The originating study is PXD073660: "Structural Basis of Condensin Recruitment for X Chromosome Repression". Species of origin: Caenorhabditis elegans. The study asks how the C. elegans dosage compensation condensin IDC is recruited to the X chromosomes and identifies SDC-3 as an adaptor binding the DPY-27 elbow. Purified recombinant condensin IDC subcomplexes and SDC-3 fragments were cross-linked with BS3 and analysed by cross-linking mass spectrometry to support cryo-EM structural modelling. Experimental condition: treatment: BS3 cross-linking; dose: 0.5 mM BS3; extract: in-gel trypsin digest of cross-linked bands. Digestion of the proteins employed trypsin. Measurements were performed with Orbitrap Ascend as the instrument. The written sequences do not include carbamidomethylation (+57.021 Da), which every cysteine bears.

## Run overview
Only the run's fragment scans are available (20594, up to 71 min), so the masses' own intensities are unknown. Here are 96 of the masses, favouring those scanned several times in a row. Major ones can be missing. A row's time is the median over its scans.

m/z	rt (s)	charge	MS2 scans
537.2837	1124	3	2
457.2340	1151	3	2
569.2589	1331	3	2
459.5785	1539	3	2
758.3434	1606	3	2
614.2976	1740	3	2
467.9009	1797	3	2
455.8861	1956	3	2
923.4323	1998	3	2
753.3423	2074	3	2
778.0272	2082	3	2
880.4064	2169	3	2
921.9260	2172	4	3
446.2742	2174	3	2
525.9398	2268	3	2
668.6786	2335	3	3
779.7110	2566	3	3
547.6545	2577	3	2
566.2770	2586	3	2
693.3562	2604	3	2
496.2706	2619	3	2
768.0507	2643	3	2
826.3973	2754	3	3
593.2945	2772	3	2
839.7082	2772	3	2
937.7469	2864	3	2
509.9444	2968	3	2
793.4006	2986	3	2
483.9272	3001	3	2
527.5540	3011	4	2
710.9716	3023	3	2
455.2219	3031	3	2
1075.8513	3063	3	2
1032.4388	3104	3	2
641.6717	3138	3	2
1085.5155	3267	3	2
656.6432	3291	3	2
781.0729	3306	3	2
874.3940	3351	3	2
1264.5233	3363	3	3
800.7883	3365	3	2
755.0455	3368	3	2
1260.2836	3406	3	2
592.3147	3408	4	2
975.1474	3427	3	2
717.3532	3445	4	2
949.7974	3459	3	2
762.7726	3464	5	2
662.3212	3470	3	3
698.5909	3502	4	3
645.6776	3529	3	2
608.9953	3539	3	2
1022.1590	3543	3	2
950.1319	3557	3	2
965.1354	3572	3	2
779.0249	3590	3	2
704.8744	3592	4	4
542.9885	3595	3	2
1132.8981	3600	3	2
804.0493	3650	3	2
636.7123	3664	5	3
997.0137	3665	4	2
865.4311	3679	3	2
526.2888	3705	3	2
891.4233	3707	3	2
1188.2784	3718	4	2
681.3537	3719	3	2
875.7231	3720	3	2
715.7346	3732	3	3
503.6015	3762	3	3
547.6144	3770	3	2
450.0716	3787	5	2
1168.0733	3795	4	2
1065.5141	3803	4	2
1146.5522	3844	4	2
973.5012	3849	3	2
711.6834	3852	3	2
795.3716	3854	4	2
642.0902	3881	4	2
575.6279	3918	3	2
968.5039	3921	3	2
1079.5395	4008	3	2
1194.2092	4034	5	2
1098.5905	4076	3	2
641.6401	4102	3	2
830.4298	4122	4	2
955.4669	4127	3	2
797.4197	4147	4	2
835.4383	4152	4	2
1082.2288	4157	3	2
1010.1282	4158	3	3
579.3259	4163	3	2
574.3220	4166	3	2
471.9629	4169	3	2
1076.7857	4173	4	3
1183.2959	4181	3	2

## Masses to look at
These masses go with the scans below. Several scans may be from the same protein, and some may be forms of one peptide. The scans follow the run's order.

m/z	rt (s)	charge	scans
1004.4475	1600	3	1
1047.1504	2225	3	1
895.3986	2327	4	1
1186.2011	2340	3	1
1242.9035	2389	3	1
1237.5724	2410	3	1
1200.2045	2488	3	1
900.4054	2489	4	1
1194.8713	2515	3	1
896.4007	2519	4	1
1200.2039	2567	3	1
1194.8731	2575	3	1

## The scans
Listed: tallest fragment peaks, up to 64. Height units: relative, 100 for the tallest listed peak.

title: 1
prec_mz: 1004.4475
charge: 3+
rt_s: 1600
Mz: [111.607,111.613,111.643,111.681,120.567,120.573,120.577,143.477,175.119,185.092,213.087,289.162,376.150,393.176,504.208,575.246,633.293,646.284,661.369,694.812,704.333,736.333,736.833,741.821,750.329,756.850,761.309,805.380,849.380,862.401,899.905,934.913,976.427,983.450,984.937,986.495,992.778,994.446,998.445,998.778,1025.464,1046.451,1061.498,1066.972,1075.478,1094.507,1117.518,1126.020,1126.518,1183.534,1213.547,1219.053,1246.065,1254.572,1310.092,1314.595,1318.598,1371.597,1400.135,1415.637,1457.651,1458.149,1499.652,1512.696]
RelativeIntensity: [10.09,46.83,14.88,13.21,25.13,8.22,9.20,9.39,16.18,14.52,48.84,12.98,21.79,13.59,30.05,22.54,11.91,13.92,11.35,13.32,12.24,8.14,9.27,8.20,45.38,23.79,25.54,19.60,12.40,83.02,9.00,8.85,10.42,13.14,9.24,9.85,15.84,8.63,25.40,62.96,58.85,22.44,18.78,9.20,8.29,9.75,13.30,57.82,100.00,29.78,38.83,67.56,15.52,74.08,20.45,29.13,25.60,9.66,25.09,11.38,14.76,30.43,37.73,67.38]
Interpreted peaks:
m/z 175.119: y1
m/z 289.162: y2
m/z 633.293: y5
m/z 704.333: y6
m/z 805.380: y7
m/z 862.401: y8
m/z 1025.464: y9
m/z 1126.518: y10
m/z 1213.547: y11
m/z 1314.595: y12
m/z 1415.637: y13
m/z 1512.696: y14
m/z 756.850: y14++
m/z 983.450: y18++
m/z 1061.498: y19++
m/z 1126.020: y20++
m/z 1183.534: y21++
m/z 1219.053: y22++
m/z 1254.572: y23++
m/z 1318.598: y24++
m/z 1400.135: y25++
m/z 1457.651: y26++
m/z 213.087: b2
m/z 376.150: b3
m/z 504.208: b4
m/z 575.246: b5
m/z 646.284: b6
m/z 761.309: b7
m/z 1046.451: b9
m/z 1371.597: b12
m/z 1499.652: b13
m/z 750.329: b13++
m/z 849.380: b15++
m/z 899.905: b16++
m/z 1075.478: b19++
m/z 1246.065: y23-NH3++
m/z 1310.092: y24-NH3++
m/z 741.821: b13-NH3++
m/z 984.937: b18-H2O++
m/z 1066.972: b19-NH3++
m/z 185.092: a2
m/z 998.445: precursor-H2O+++
m/z 998.778: precursor-NH3+++
m/z 393.176: int. YGTA
m/z 1458.149: y26++ 13C
Peptide candidates:
#1 PDYQAADERPNNQPTTSTYGTANTENR, high, 99%
From: Condensin complex subunit dpy-26 (dpy-26, G5EGE9)

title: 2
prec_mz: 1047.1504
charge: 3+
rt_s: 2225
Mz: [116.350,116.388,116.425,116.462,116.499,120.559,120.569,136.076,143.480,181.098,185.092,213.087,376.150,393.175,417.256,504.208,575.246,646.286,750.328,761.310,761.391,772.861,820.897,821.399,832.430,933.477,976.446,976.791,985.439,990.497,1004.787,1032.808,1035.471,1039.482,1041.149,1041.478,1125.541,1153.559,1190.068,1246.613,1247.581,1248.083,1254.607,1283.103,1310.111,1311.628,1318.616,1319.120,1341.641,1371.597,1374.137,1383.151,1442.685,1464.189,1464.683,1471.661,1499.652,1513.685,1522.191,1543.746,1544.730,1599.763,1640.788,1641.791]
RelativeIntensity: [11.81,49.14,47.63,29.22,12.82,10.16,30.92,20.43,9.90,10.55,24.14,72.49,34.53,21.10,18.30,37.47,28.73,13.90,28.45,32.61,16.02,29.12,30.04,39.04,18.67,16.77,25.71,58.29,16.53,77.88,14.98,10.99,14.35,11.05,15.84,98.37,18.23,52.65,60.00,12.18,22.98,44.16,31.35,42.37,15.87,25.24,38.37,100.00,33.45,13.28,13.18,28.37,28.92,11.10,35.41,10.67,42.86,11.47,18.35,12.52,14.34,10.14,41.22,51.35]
Relative to scan 1, this peptide measures about 128.11 Da heavier. Shared peaks include scan 1's b3, b4, b5, b6, b7, b12, b13 and b13++. Shifted by that mass: that scan's y5 to 761.391 (y6 here), y6 to 832.430 (y7 here), y7 to 933.477 (y8 here), y8 to 990.497 (y9 here), y9 to 1153.559 (y10 here).
Interpreted peaks:
m/z 417.256: y3
m/z 761.391: y6
m/z 832.430: y7
m/z 933.477: y8
m/z 990.497: y9
m/z 1153.559: y10
m/z 1254.607: y11
m/z 1341.641: y12
m/z 1442.685: y13
m/z 1543.746: y14
m/z 1640.788: y15
m/z 820.897: y15++
m/z 1125.541: y20++
m/z 1190.068: y21++
m/z 1247.581: y22++
m/z 1283.103: y23++
m/z 1318.616: y24++
m/z 1464.189: y26++
m/z 213.087: b2
m/z 376.150: b3
m/z 504.208: b4
m/z 575.246: b5
m/z 646.286: b6
m/z 761.310: b7
m/z 1371.597: b12
m/z 1499.652: b13
m/z 750.328: b13++
m/z 1310.111: y24-NH3++
m/z 1374.137: y25-NH3++
m/z 185.092: a2
m/z 1471.661: a13
m/z 1041.149: precursor-H2O+++
m/z 1041.478: precursor-NH3+++
m/z 393.175: int. YGTA
m/z 136.076: immonium Y
m/z 821.399: y15++ 13C
m/z 1248.083: y22++ 13C
m/z 1319.120: y24++ 13C
m/z 1464.683: y26++ 13C
m/z 1641.791: y15 13C
Peptide candidates:
#1 PDYQAADERPNNQPTTSTYGTANTENRK, high, 99%
From: Condensin complex subunit dpy-26 (dpy-26, G5EGE9)

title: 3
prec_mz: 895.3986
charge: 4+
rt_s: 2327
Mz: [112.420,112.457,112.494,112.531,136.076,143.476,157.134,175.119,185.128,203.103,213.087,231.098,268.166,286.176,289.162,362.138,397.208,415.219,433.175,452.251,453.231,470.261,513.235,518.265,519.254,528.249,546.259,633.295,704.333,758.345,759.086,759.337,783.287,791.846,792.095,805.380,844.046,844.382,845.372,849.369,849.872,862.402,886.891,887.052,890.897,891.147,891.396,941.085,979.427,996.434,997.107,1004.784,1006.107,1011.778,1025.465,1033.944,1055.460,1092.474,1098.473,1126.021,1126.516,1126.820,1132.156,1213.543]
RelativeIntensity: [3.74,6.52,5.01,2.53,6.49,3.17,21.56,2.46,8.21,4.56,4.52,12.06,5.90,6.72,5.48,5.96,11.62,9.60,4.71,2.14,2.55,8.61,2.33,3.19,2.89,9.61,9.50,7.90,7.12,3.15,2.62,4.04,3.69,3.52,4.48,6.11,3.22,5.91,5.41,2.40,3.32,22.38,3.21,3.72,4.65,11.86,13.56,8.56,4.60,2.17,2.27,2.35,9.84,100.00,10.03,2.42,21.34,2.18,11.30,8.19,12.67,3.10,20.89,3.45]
Against scan 1, the neutral mass is about 567.24 Da heavier. Shared peaks include scan 1's y5, y6, y7, y8, y9, y10, y11 and y20++. Shifted by that mass, divided by the ion's charge: scan 1's b13++ to 1033.944 (b18++ here).
Interpreted peaks:
m/z 175.119: y1
m/z 289.162: y2
m/z 519.254: y4
m/z 633.295: y5
m/z 704.333: y6
m/z 805.380: y7
m/z 862.402: y8
m/z 1025.465: y9
m/z 513.235: y9++
m/z 1126.516: y10
m/z 1213.543: y11
m/z 1126.021: y20++
m/z 844.046: y23+++
m/z 941.085: y25+++
m/z 979.427: y26+++
m/z 1011.778: y27+++
m/z 1055.460: y28+++
m/z 1098.473: y29+++
m/z 1132.156: y30+++
m/z 849.369: y30++++
m/z 185.128: b2
m/z 286.176: b3
m/z 415.219: b4
m/z 546.259: b5
m/z 758.345: b7
m/z 1033.944: b18++
m/z 845.372: y8-NH3
m/z 268.166: b3-H2O
m/z 397.208: b4-H2O
m/z 528.249: b5-H2O
m/z 157.134: a2
m/z 518.265: a5
m/z 890.897: precursor-H2O++++
m/z 891.147: precursor-NH3++++
m/z 203.103: int. TT
m/z 213.087: int. PD
m/z 231.098: int. TE
m/z 362.138: int. TEM
m/z 136.076: immonium Y
m/z 844.382: y23+++ 13C
m/z 891.396: precursor-NH3++++ 13C
Peptide candidates:
#1 ALTEMPDYQAADERPNNQPTTSTYGTANTENR, carrying a sodium ion in place of a proton (+21.982 Da) at an undetermined site, fairly high, 90%
From: Condensin complex subunit dpy-26 (dpy-26, G5EGE9)

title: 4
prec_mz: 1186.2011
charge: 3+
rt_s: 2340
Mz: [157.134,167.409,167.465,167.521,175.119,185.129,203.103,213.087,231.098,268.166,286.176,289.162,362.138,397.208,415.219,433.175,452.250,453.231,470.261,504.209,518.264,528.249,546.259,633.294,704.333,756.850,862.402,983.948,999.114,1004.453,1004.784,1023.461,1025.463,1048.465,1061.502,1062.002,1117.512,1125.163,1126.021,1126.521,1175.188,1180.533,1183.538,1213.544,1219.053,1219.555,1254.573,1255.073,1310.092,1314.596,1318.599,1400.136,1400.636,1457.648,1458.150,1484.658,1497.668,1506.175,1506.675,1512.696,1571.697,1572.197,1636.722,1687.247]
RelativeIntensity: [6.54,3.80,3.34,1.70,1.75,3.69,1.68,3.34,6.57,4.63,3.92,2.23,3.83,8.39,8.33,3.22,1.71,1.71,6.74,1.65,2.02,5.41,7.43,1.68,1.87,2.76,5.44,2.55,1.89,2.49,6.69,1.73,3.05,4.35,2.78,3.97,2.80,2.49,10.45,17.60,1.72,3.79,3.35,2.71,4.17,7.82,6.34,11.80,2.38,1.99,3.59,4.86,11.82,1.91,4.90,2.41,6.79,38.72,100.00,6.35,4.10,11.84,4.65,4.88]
Compared with scan 3, this peptide measures about 21.98 Da lighter. Recurring here: that scan's y2, y5, y6, y8, y9, y10, y11 and y20++.
Interpreted peaks:
m/z 175.119: y1
m/z 289.162: y2
m/z 633.294: y5
m/z 704.333: y6
m/z 862.402: y8
m/z 1025.463: y9
m/z 1126.521: y10
m/z 1213.544: y11
m/z 1314.596: y12
m/z 1512.696: y14
m/z 756.850: y14++
m/z 1061.502: y19++
m/z 1126.021: y20++
m/z 1183.538: y21++
m/z 1219.053: y22++
m/z 1254.573: y23++
m/z 1318.599: y24++
m/z 1400.136: y25++
m/z 1457.648: y26++
m/z 1506.175: y27++
m/z 1571.697: y28++
m/z 185.129: b2
m/z 286.176: b3
m/z 415.219: b4
m/z 546.259: b5
m/z 1117.512: y20-NH3++
m/z 1310.092: y24-NH3++
m/z 1497.668: y27-NH3++
m/z 268.166: b3-H2O
m/z 397.208: b4-H2O
m/z 528.249: b5-H2O
m/z 157.134: a2
m/z 518.264: a5
m/z 1180.533: precursor-NH3+++
m/z 203.103: int. TT
m/z 213.087: int. PD
m/z 231.098: int. TE
m/z 362.138: int. TEM
m/z 504.209: int. PDYQ
m/z 1062.002: y19++ 13C
m/z 1219.555: y22++ 13C
m/z 1255.073: y23++ 13C
m/z 1400.636: y25++ 13C
m/z 1458.150: y26++ 13C
m/z 1506.675: y27++ 13C
m/z 1572.197: y28++ 13C
Peptide candidates:
#1 ALTEMPDYQAADERPNNQPTTSTYGTANTENR, high, 99%
From: Condensin complex subunit dpy-26 (dpy-26, G5EGE9)

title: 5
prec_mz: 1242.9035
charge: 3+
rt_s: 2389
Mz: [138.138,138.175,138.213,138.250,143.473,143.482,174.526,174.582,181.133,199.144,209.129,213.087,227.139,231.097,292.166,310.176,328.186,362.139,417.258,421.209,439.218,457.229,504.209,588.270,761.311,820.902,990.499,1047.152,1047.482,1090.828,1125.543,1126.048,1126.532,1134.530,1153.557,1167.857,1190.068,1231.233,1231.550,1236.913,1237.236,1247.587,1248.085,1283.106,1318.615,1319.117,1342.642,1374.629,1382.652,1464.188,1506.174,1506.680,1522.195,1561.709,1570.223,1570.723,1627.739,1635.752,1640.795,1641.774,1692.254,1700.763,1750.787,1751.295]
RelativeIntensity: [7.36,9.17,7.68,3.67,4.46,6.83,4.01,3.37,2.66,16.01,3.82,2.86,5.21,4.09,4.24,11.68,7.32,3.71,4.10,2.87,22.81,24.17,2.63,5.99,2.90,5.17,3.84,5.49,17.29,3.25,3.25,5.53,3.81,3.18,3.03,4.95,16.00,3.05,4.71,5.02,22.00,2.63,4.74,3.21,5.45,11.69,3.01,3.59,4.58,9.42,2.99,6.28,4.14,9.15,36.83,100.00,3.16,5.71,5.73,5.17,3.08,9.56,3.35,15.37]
Against scan 2, this peptide measures about 587.26 Da heavier. The peaks in common include that scan's y15, y15++, y20++, y21++, y22++, y23++, y24++ and y26++.
Interpreted peaks:
m/z 417.258: y3
m/z 209.129: y3++
m/z 990.499: y9
m/z 1153.557: y10
m/z 1640.795: y15
m/z 820.902: y15++
m/z 1047.482: y19++
m/z 1125.543: y20++
m/z 1190.068: y21++
m/z 1247.587: y22++
m/z 1283.106: y23++
m/z 1318.615: y24++
m/z 1382.652: y25++
m/z 1464.188: y26++
m/z 1570.223: y28++
m/z 1635.752: y29++
m/z 1750.787: y31++
m/z 227.139: b2
m/z 328.186: b3
m/z 457.229: b4
m/z 588.270: b5
m/z 1561.709: y28-NH3++
m/z 310.176: b3-H2O
m/z 439.218: b4-H2O
m/z 199.144: a2
m/z 1236.913: precursor-H2O+++
m/z 1237.236: precursor-NH3+++
m/z 213.087: int. PD
m/z 231.097: int. TE
m/z 362.139: int. TEM
m/z 504.209: int. PDYQ
m/z 1126.048: y20++ 13C
m/z 1248.085: y22++ 13C
m/z 1319.117: y24++ 13C
m/z 1570.723: y28++ 13C
Peptide candidates:
#1 (+42.01)-ALTEMPDYQAADERPNNQPTTSTYGTANTENRK, fairly high, 85%
From: Condensin complex subunit dpy-26 (dpy-26, G5EGE9)

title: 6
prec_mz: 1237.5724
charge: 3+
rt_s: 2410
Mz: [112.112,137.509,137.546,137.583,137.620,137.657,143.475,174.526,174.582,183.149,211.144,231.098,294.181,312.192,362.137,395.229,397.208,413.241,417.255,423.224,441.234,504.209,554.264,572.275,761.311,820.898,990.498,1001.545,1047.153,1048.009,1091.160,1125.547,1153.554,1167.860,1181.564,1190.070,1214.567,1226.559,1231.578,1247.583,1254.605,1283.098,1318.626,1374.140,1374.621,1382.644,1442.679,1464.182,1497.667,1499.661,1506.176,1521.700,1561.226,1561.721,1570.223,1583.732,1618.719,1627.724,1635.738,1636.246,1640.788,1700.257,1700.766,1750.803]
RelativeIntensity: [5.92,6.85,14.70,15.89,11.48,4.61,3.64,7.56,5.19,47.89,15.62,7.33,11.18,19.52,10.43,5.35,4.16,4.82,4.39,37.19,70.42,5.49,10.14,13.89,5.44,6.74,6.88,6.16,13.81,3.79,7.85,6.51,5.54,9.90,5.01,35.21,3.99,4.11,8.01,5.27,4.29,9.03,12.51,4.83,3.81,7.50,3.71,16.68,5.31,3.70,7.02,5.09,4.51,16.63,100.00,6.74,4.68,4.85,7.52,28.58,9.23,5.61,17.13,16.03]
Against scan 5, the neutral mass is about 15.99 Da lighter. Recurring here: scan 5's y22++, y23++, y24++, y25++, y26++, y28++, y29++ and y31++. Shifted by that mass: scan 5's b2 to 211.144, b3 to 312.192, b4 to 441.234, b5 to 572.275.
Interpreted peaks:
m/z 417.255: y3
m/z 990.498: y9
m/z 1153.554: y10
m/z 1254.605: y11
m/z 1442.679: y13
m/z 1640.788: y15
m/z 820.898: y15++
m/z 1125.547: y20++
m/z 1190.070: y21++
m/z 1247.583: y22++
m/z 1283.098: y23++
m/z 1318.626: y24++
m/z 1382.644: y25++
m/z 1464.182: y26++
m/z 1521.700: y27++
m/z 1570.223: y28++
m/z 1635.738: y29++
m/z 1700.257: y30++
m/z 1750.803: y31++
m/z 211.144: b2
m/z 312.192: b3
m/z 441.234: b4
m/z 572.275: b5
m/z 1181.564: y21-NH3++
m/z 1374.140: y25-NH3++
m/z 1561.226: y28-H2O++
m/z 1561.721: y28-NH3++
m/z 294.181: b3-H2O
m/z 423.224: b4-H2O
m/z 554.264: b5-H2O
m/z 183.149: a2
m/z 413.241: a4
m/z 1231.578: precursor-H2O+++
m/z 231.098: int. TE
m/z 362.137: int. TEM
m/z 504.209: int. PDYQ
m/z 1700.766: y30++ 13C
Peptide candidates:
#1 (+26.02)-ALTEMPDYQAADERPNNQPTTSTYGTANTENRK, fairly high, 85%
From: Condensin complex subunit dpy-26 (dpy-26, G5EGE9)

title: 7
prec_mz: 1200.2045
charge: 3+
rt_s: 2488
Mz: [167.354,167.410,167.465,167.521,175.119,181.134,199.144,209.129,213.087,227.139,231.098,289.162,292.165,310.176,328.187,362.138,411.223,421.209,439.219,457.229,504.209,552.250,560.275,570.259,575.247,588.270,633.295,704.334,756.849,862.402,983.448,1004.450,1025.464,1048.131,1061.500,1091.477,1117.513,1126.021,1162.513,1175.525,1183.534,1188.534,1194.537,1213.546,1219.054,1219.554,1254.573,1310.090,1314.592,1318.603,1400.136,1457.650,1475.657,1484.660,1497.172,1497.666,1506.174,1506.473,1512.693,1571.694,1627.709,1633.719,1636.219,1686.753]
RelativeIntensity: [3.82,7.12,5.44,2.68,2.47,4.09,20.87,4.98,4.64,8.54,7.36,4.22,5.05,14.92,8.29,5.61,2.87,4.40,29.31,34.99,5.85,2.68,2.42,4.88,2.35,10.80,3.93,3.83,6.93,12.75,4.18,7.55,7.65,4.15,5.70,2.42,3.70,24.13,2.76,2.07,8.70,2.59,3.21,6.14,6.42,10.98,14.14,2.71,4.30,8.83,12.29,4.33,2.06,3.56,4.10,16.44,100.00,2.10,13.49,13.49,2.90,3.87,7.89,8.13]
Against scan 4, this peptide measures about 42.01 Da heavier. The peaks in common include scan 4's y21++, y22++, y23++, y24++, y25++, y26++, y27++ and y28++. Shifted by that mass: that scan's b2 to 227.139, b3 to 328.187, b4 to 457.229, b5 to 588.270.
Interpreted peaks:
m/z 175.119: y1
m/z 289.162: y2
m/z 633.295: y5
m/z 704.334: y6
m/z 862.402: y8
m/z 1025.464: y9
m/z 1213.546: y11
m/z 1314.592: y12
m/z 1512.693: y14
m/z 756.849: y14++
m/z 983.448: y18++
m/z 1061.500: y19++
m/z 1126.021: y20++
m/z 1183.534: y21++
m/z 1219.054: y22++
m/z 1254.573: y23++
m/z 1318.603: y24++
m/z 1400.136: y25++
m/z 1457.650: y26++
m/z 1506.174: y27++
m/z 1571.694: y28++
m/z 1636.219: y29++
m/z 1686.753: y30++
m/z 227.139: b2
m/z 328.187: b3
m/z 457.229: b4
m/z 588.270: b5
m/z 1091.477: b9
m/z 1162.513: b10
m/z 1633.719: b14
m/z 1117.513: y20-NH3++
m/z 1310.090: y24-NH3++
m/z 1497.172: y27-H2O++
m/z 1497.666: y27-NH3++
m/z 1627.709: y29-NH3++
m/z 209.129: b2-H2O
m/z 310.176: b3-H2O
m/z 439.219: b4-H2O
m/z 570.259: b5-H2O
m/z 199.144: a2
m/z 560.275: a5
m/z 1194.537: precursor-NH3+++
m/z 213.087: int. PD
m/z 231.098: int. TE
m/z 362.138: int. TEM
m/z 504.209: int. PDYQ
m/z 575.247: int. PDYQA
m/z 1219.554: y22++ 13C
Peptide candidates:
#1 (+42.01)-ALTEMPDYQAADERPNNQPTTSTYGTANTENR, fairly high, 85%
From: Condensin complex subunit dpy-26 (dpy-26, G5EGE9)

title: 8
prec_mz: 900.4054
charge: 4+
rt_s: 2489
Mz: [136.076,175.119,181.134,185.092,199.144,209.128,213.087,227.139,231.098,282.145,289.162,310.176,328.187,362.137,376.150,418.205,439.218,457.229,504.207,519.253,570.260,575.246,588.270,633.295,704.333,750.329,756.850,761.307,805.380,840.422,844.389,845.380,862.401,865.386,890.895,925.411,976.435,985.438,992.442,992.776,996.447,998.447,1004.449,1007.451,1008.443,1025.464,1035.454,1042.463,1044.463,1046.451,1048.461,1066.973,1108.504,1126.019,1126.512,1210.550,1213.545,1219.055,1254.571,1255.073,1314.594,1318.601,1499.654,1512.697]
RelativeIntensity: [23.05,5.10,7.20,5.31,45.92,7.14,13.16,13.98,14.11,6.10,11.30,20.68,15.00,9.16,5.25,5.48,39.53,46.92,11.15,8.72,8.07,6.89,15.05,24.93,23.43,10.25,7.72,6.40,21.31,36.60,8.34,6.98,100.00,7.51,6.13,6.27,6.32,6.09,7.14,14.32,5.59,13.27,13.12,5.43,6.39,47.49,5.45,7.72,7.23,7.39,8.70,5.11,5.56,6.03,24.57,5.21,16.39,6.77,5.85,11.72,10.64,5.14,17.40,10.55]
The same neutral mass as scan 7, at another charge and at about the same time. Recurring here: that scan's y11, y12, y14, y14++, y20++, y22++, y23++ and y24++.
Interpreted peaks:
m/z 175.119: y1
m/z 289.162: y2
m/z 418.205: y3
m/z 519.253: y4
m/z 633.295: y5
m/z 704.333: y6
m/z 805.380: y7
m/z 862.401: y8
m/z 1025.464: y9
m/z 1126.512: y10
m/z 1213.545: y11
m/z 1314.594: y12
m/z 1512.697: y14
m/z 756.850: y14++
m/z 1126.019: y20++
m/z 1219.055: y22++
m/z 1254.571: y23++
m/z 1318.601: y24++
m/z 1004.449: y27+++
m/z 227.139: b2
m/z 328.187: b3
m/z 457.229: b4
m/z 588.270: b5
m/z 844.389: y8-H2O
m/z 845.380: y8-NH3
m/z 1007.451: y9-H2O
m/z 1008.443: y9-NH3
m/z 1108.504: y10-H2O
m/z 1210.550: y22-NH3++
m/z 209.128: b2-H2O
m/z 310.176: b3-H2O
m/z 439.218: b4-H2O
m/z 570.260: b5-H2O
m/z 1035.454: b18-NH3++
m/z 199.144: a2
m/z 185.092: int. PD-CO
m/z 213.087: int. PD
m/z 231.098: int. TE
m/z 362.137: int. TEM
m/z 376.150: int. PDY
m/z 504.207: int. PDYQ
m/z 575.246: int. PDYQA
m/z 136.076: immonium Y
m/z 1255.073: y23++ 13C
Peptide candidates:
#1 (+42.01)-ALTEMPDYQAADERPNNQPTTSTYGTANTENR, fairly high, 90%
From: Condensin complex subunit dpy-26 (dpy-26, G5EGE9)

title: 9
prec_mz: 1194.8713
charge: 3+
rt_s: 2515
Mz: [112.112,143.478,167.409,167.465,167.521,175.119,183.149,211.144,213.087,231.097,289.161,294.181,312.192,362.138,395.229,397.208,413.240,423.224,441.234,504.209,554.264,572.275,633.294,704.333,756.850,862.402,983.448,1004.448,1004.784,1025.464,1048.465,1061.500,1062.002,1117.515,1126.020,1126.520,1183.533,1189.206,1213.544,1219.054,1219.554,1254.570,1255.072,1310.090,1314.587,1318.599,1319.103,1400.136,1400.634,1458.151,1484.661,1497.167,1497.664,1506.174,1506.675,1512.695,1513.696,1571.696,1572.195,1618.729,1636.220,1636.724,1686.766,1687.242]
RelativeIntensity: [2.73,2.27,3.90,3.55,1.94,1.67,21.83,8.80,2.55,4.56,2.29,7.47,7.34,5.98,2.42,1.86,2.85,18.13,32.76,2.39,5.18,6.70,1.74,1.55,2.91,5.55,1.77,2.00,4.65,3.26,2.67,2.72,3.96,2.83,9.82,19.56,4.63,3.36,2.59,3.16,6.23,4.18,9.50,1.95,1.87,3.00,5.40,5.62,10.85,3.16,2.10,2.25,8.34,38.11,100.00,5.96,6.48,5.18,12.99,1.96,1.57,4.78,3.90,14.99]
Relative to scan 4, the neutral mass is about 26.01 Da heavier. Recurring here: scan 4's y20++, y21++, y22++, y23++, y24++, y25++, y27++ and y28++. Moved by the same mass: that scan's b2 to 211.144, b3 to 312.192, b4 to 441.234, b5 to 572.275.
Interpreted peaks:
m/z 175.119: y1
m/z 289.161: y2
m/z 633.294: y5
m/z 704.333: y6
m/z 862.402: y8
m/z 1025.464: y9
m/z 1126.520: y10
m/z 1213.544: y11
m/z 1314.587: y12
m/z 1512.695: y14
m/z 756.850: y14++
m/z 983.448: y18++
m/z 1061.500: y19++
m/z 1126.020: y20++
m/z 1183.533: y21++
m/z 1219.054: y22++
m/z 1254.570: y23++
m/z 1318.599: y24++
m/z 1400.136: y25++
m/z 1506.174: y27++
m/z 1571.696: y28++
m/z 1636.220: y29++
m/z 211.144: b2
m/z 312.192: b3
m/z 441.234: b4
m/z 572.275: b5
m/z 1117.515: y20-NH3++
m/z 1310.090: y24-NH3++
m/z 1497.167: y27-H2O++
m/z 1497.664: y27-NH3++
m/z 294.181: b3-H2O
m/z 423.224: b4-H2O
m/z 554.264: b5-H2O
m/z 183.149: a2
m/z 413.240: a4
m/z 1189.206: precursor-NH3+++
m/z 213.087: int. PD
m/z 231.097: int. TE
m/z 362.138: int. TEM
m/z 504.209: int. PDYQ
m/z 1062.002: y19++ 13C
m/z 1219.554: y22++ 13C
m/z 1255.072: y23++ 13C
m/z 1319.103: y24++ 13C
m/z 1400.634: y25++ 13C
m/z 1506.675: y27++ 13C
m/z 1513.696: y14 13C
m/z 1572.195: y28++ 13C
m/z 1636.724: y29++ 13C
Peptide candidates:
#1 (+26.02)-ALTEMPDYQAADERPNNQPTTSTYGTANTENR, fairly high, 85%
From: Condensin complex subunit dpy-26 (dpy-26, G5EGE9)

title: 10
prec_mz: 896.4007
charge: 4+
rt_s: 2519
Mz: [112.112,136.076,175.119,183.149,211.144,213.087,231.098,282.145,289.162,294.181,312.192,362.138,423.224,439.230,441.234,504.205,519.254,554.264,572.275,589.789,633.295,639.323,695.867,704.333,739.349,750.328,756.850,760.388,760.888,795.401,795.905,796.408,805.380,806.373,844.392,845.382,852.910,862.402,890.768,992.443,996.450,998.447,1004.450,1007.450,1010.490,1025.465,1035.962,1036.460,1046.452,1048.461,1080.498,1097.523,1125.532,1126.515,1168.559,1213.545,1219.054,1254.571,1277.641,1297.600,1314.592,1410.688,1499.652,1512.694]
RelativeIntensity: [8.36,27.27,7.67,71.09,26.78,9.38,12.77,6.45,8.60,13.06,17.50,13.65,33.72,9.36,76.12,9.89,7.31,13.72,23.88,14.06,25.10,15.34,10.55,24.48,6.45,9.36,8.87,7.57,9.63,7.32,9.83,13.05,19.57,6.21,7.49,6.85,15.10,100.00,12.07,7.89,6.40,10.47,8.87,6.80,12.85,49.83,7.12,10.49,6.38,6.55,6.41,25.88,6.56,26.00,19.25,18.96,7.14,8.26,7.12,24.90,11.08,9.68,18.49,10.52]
The same neutral mass as scan 9, at another charge and at about the same time. Shared peaks include scan 9's y9, y10, y11, y12, y14, y14++, y22++ and y23++.
Interpreted peaks:
m/z 175.119: y1
m/z 289.162: y2
m/z 519.254: y4
m/z 633.295: y5
m/z 704.333: y6
m/z 805.380: y7
m/z 862.402: y8
m/z 1025.465: y9
m/z 1126.515: y10
m/z 1213.545: y11
m/z 1314.592: y12
m/z 1512.694: y14
m/z 756.850: y14++
m/z 1219.054: y22++
m/z 1254.571: y23++
m/z 1004.450: y27+++
m/z 211.144: b2
m/z 312.192: b3
m/z 441.234: b4
m/z 572.275: b5
m/z 1035.962: b18++
m/z 844.392: y8-H2O
m/z 845.382: y8-NH3
m/z 1007.450: y9-H2O
m/z 294.181: b3-H2O
m/z 423.224: b4-H2O
m/z 554.264: b5-H2O
m/z 183.149: a2
m/z 213.087: int. PD
m/z 231.098: int. TE
m/z 362.138: int. TEM
m/z 504.205: int. PDYQ
m/z 136.076: immonium Y
m/z 1036.460: b18++ 13C
Peptide candidates:
#1 (+26.02)-ALTEMPDYQAADERPNNQPTTSTYGTANTENR, fairly high, 85%
From: Condensin complex subunit dpy-26 (dpy-26, G5EGE9)

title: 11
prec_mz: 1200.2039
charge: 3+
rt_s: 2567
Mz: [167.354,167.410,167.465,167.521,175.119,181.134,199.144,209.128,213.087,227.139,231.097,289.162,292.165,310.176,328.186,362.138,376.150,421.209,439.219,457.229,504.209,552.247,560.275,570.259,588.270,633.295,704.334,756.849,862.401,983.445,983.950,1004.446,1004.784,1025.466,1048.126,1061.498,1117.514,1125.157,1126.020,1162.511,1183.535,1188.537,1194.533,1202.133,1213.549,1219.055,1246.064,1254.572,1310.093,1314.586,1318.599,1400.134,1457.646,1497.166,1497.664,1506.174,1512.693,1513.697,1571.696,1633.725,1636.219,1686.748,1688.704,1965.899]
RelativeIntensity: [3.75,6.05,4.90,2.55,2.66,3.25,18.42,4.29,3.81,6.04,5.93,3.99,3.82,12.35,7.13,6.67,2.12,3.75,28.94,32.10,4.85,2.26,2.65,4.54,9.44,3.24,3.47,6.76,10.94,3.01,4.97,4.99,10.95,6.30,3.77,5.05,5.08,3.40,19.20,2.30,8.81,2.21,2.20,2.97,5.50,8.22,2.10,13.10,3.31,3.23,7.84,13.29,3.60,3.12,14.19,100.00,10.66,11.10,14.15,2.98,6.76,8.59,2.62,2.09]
Same precursor as scan 7. Shared peaks include that scan's y23++, y24++, y25++, y26++, y27++, y28++, y29++ and y30++.
Interpreted peaks:
m/z 175.119: y1
m/z 289.162: y2
m/z 633.295: y5
m/z 704.334: y6
m/z 862.401: y8
m/z 1025.466: y9
m/z 1213.549: y11
m/z 1314.586: y12
m/z 1512.693: y14
m/z 756.849: y14++
m/z 1965.899: y18
m/z 983.445: y18++
m/z 1061.498: y19++
m/z 1126.020: y20++
m/z 1183.535: y21++
m/z 1219.055: y22++
m/z 1254.572: y23++
m/z 1318.599: y24++
m/z 1400.134: y25++
m/z 1457.646: y26++
m/z 1506.174: y27++
m/z 1571.696: y28++
m/z 1636.219: y29++
m/z 1686.748: y30++
m/z 227.139: b2
m/z 328.186: b3
m/z 457.229: b4
m/z 588.270: b5
m/z 1162.511: b10
m/z 1633.725: b14
m/z 1117.514: y20-NH3++
m/z 1246.064: y23-NH3++
m/z 1310.093: y24-NH3++
m/z 1497.166: y27-H2O++
m/z 1497.664: y27-NH3++
m/z 209.128: b2-H2O
m/z 310.176: b3-H2O
m/z 439.219: b4-H2O
m/z 570.259: b5-H2O
m/z 199.144: a2
m/z 560.275: a5
m/z 1194.533: precursor-NH3+++
m/z 213.087: int. PD
m/z 231.097: int. TE
m/z 362.138: int. TEM
m/z 376.150: int. PDY
m/z 504.209: int. PDYQ
m/z 983.950: y18++ 13C
m/z 1513.697: y14 13C
Peptide candidates:
#1 (+42.01)-ALTEMPDYQAADERPNNQPTTSTYGTANTENR, fairly high, 85%
From: Condensin complex subunit dpy-26 (dpy-26, G5EGE9)

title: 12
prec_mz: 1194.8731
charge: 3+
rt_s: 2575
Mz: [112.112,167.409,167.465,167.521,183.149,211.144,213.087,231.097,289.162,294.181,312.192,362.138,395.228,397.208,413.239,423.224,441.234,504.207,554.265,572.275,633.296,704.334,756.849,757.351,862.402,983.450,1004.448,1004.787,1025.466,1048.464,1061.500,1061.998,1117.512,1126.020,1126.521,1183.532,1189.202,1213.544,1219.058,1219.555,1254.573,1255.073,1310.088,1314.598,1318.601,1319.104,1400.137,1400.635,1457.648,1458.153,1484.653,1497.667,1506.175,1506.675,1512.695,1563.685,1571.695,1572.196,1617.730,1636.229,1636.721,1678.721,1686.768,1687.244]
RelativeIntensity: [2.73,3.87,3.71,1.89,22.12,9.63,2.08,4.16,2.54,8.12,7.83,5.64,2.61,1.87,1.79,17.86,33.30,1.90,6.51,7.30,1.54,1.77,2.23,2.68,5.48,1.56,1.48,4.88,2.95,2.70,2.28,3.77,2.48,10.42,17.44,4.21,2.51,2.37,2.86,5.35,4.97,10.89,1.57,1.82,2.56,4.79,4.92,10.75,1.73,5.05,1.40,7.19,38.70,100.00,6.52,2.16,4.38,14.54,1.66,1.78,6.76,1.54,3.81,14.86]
Same precursor as scan 9. Shared peaks include that scan's y21++, y22++, y23++, y24++, y25++, y27++, y28++ and y29++.
Interpreted peaks:
m/z 289.162: y2
m/z 633.296: y5
m/z 704.334: y6
m/z 862.402: y8
m/z 1025.466: y9
m/z 1126.521: y10
m/z 1213.544: y11
m/z 1314.598: y12
m/z 1512.695: y14
m/z 756.849: y14++
m/z 983.450: y18++
m/z 1061.500: y19++
m/z 1126.020: y20++
m/z 1183.532: y21++
m/z 1219.058: y22++
m/z 1254.573: y23++
m/z 1318.601: y24++
m/z 1400.137: y25++
m/z 1457.648: y26++
m/z 1506.175: y27++
m/z 1571.695: y28++
m/z 1636.229: y29++
m/z 211.144: b2
m/z 312.192: b3
m/z 441.234: b4
m/z 572.275: b5
m/z 1617.730: b14
m/z 1117.512: y20-NH3++
m/z 1310.088: y24-NH3++
m/z 1497.667: y27-NH3++
m/z 294.181: b3-H2O
m/z 423.224: b4-H2O
m/z 554.265: b5-H2O
m/z 183.149: a2
m/z 413.239: a4
m/z 1189.202: precursor-NH3+++
m/z 213.087: int. PD
m/z 231.097: int. TE
m/z 362.138: int. TEM
m/z 504.207: int. PDYQ
m/z 757.351: y14++ 13C
m/z 1061.998: y19++ 13C
m/z 1219.555: y22++ 13C
m/z 1255.073: y23++ 13C
m/z 1319.104: y24++ 13C
m/z 1400.635: y25++ 13C
m/z 1458.153: y26++ 13C
m/z 1506.675: y27++ 13C
m/z 1572.196: y28++ 13C
Peptide candidates:
#1 (+26.02)-ALTEMPDYQAADERPNNQPTTSTYGTANTENR, fairly high, 85%
From: Condensin complex subunit dpy-26 (dpy-26, G5EGE9)

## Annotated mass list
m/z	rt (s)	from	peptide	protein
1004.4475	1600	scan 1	PDYQAADERPNNQPTTSTYGTANTENR	dpy-26
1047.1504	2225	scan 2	PDYQAADERPNNQPTTSTYGTANTENRK	dpy-26
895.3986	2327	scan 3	ALTEMPDYQAADERPNNQPTTSTYGTANTENR + a sodium ion in place of a proton (+21.982 Da) (site open)	dpy-26
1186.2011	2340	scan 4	ALTEMPDYQAADERPNNQPTTSTYGTANTENR	dpy-26
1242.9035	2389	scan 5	(+42.01)-ALTEMPDYQAADERPNNQPTTSTYGTANTENRK	dpy-26
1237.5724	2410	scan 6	(+26.02)-ALTEMPDYQAADERPNNQPTTSTYGTANTENRK	dpy-26
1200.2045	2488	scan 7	(+42.01)-ALTEMPDYQAADERPNNQPTTSTYGTANTENR	dpy-26
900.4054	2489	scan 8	(+42.01)-ALTEMPDYQAADERPNNQPTTSTYGTANTENR	dpy-26
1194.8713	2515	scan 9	(+26.02)-ALTEMPDYQAADERPNNQPTTSTYGTANTENR	dpy-26
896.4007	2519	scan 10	(+26.02)-ALTEMPDYQAADERPNNQPTTSTYGTANTENR	dpy-26
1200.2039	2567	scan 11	(+42.01)-ALTEMPDYQAADERPNNQPTTSTYGTANTENR	dpy-26
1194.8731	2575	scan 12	(+26.02)-ALTEMPDYQAADERPNNQPTTSTYGTANTENR	dpy-26

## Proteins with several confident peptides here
- Scans 1, 2, 3, 4, 5, 6, 7, 8, 9, 10, 11 and 12: 4 peptides of Condensin complex subunit dpy-26 (dpy-26, G5EGE9). These scans cover residues 1091-1123 of its 1263 residues.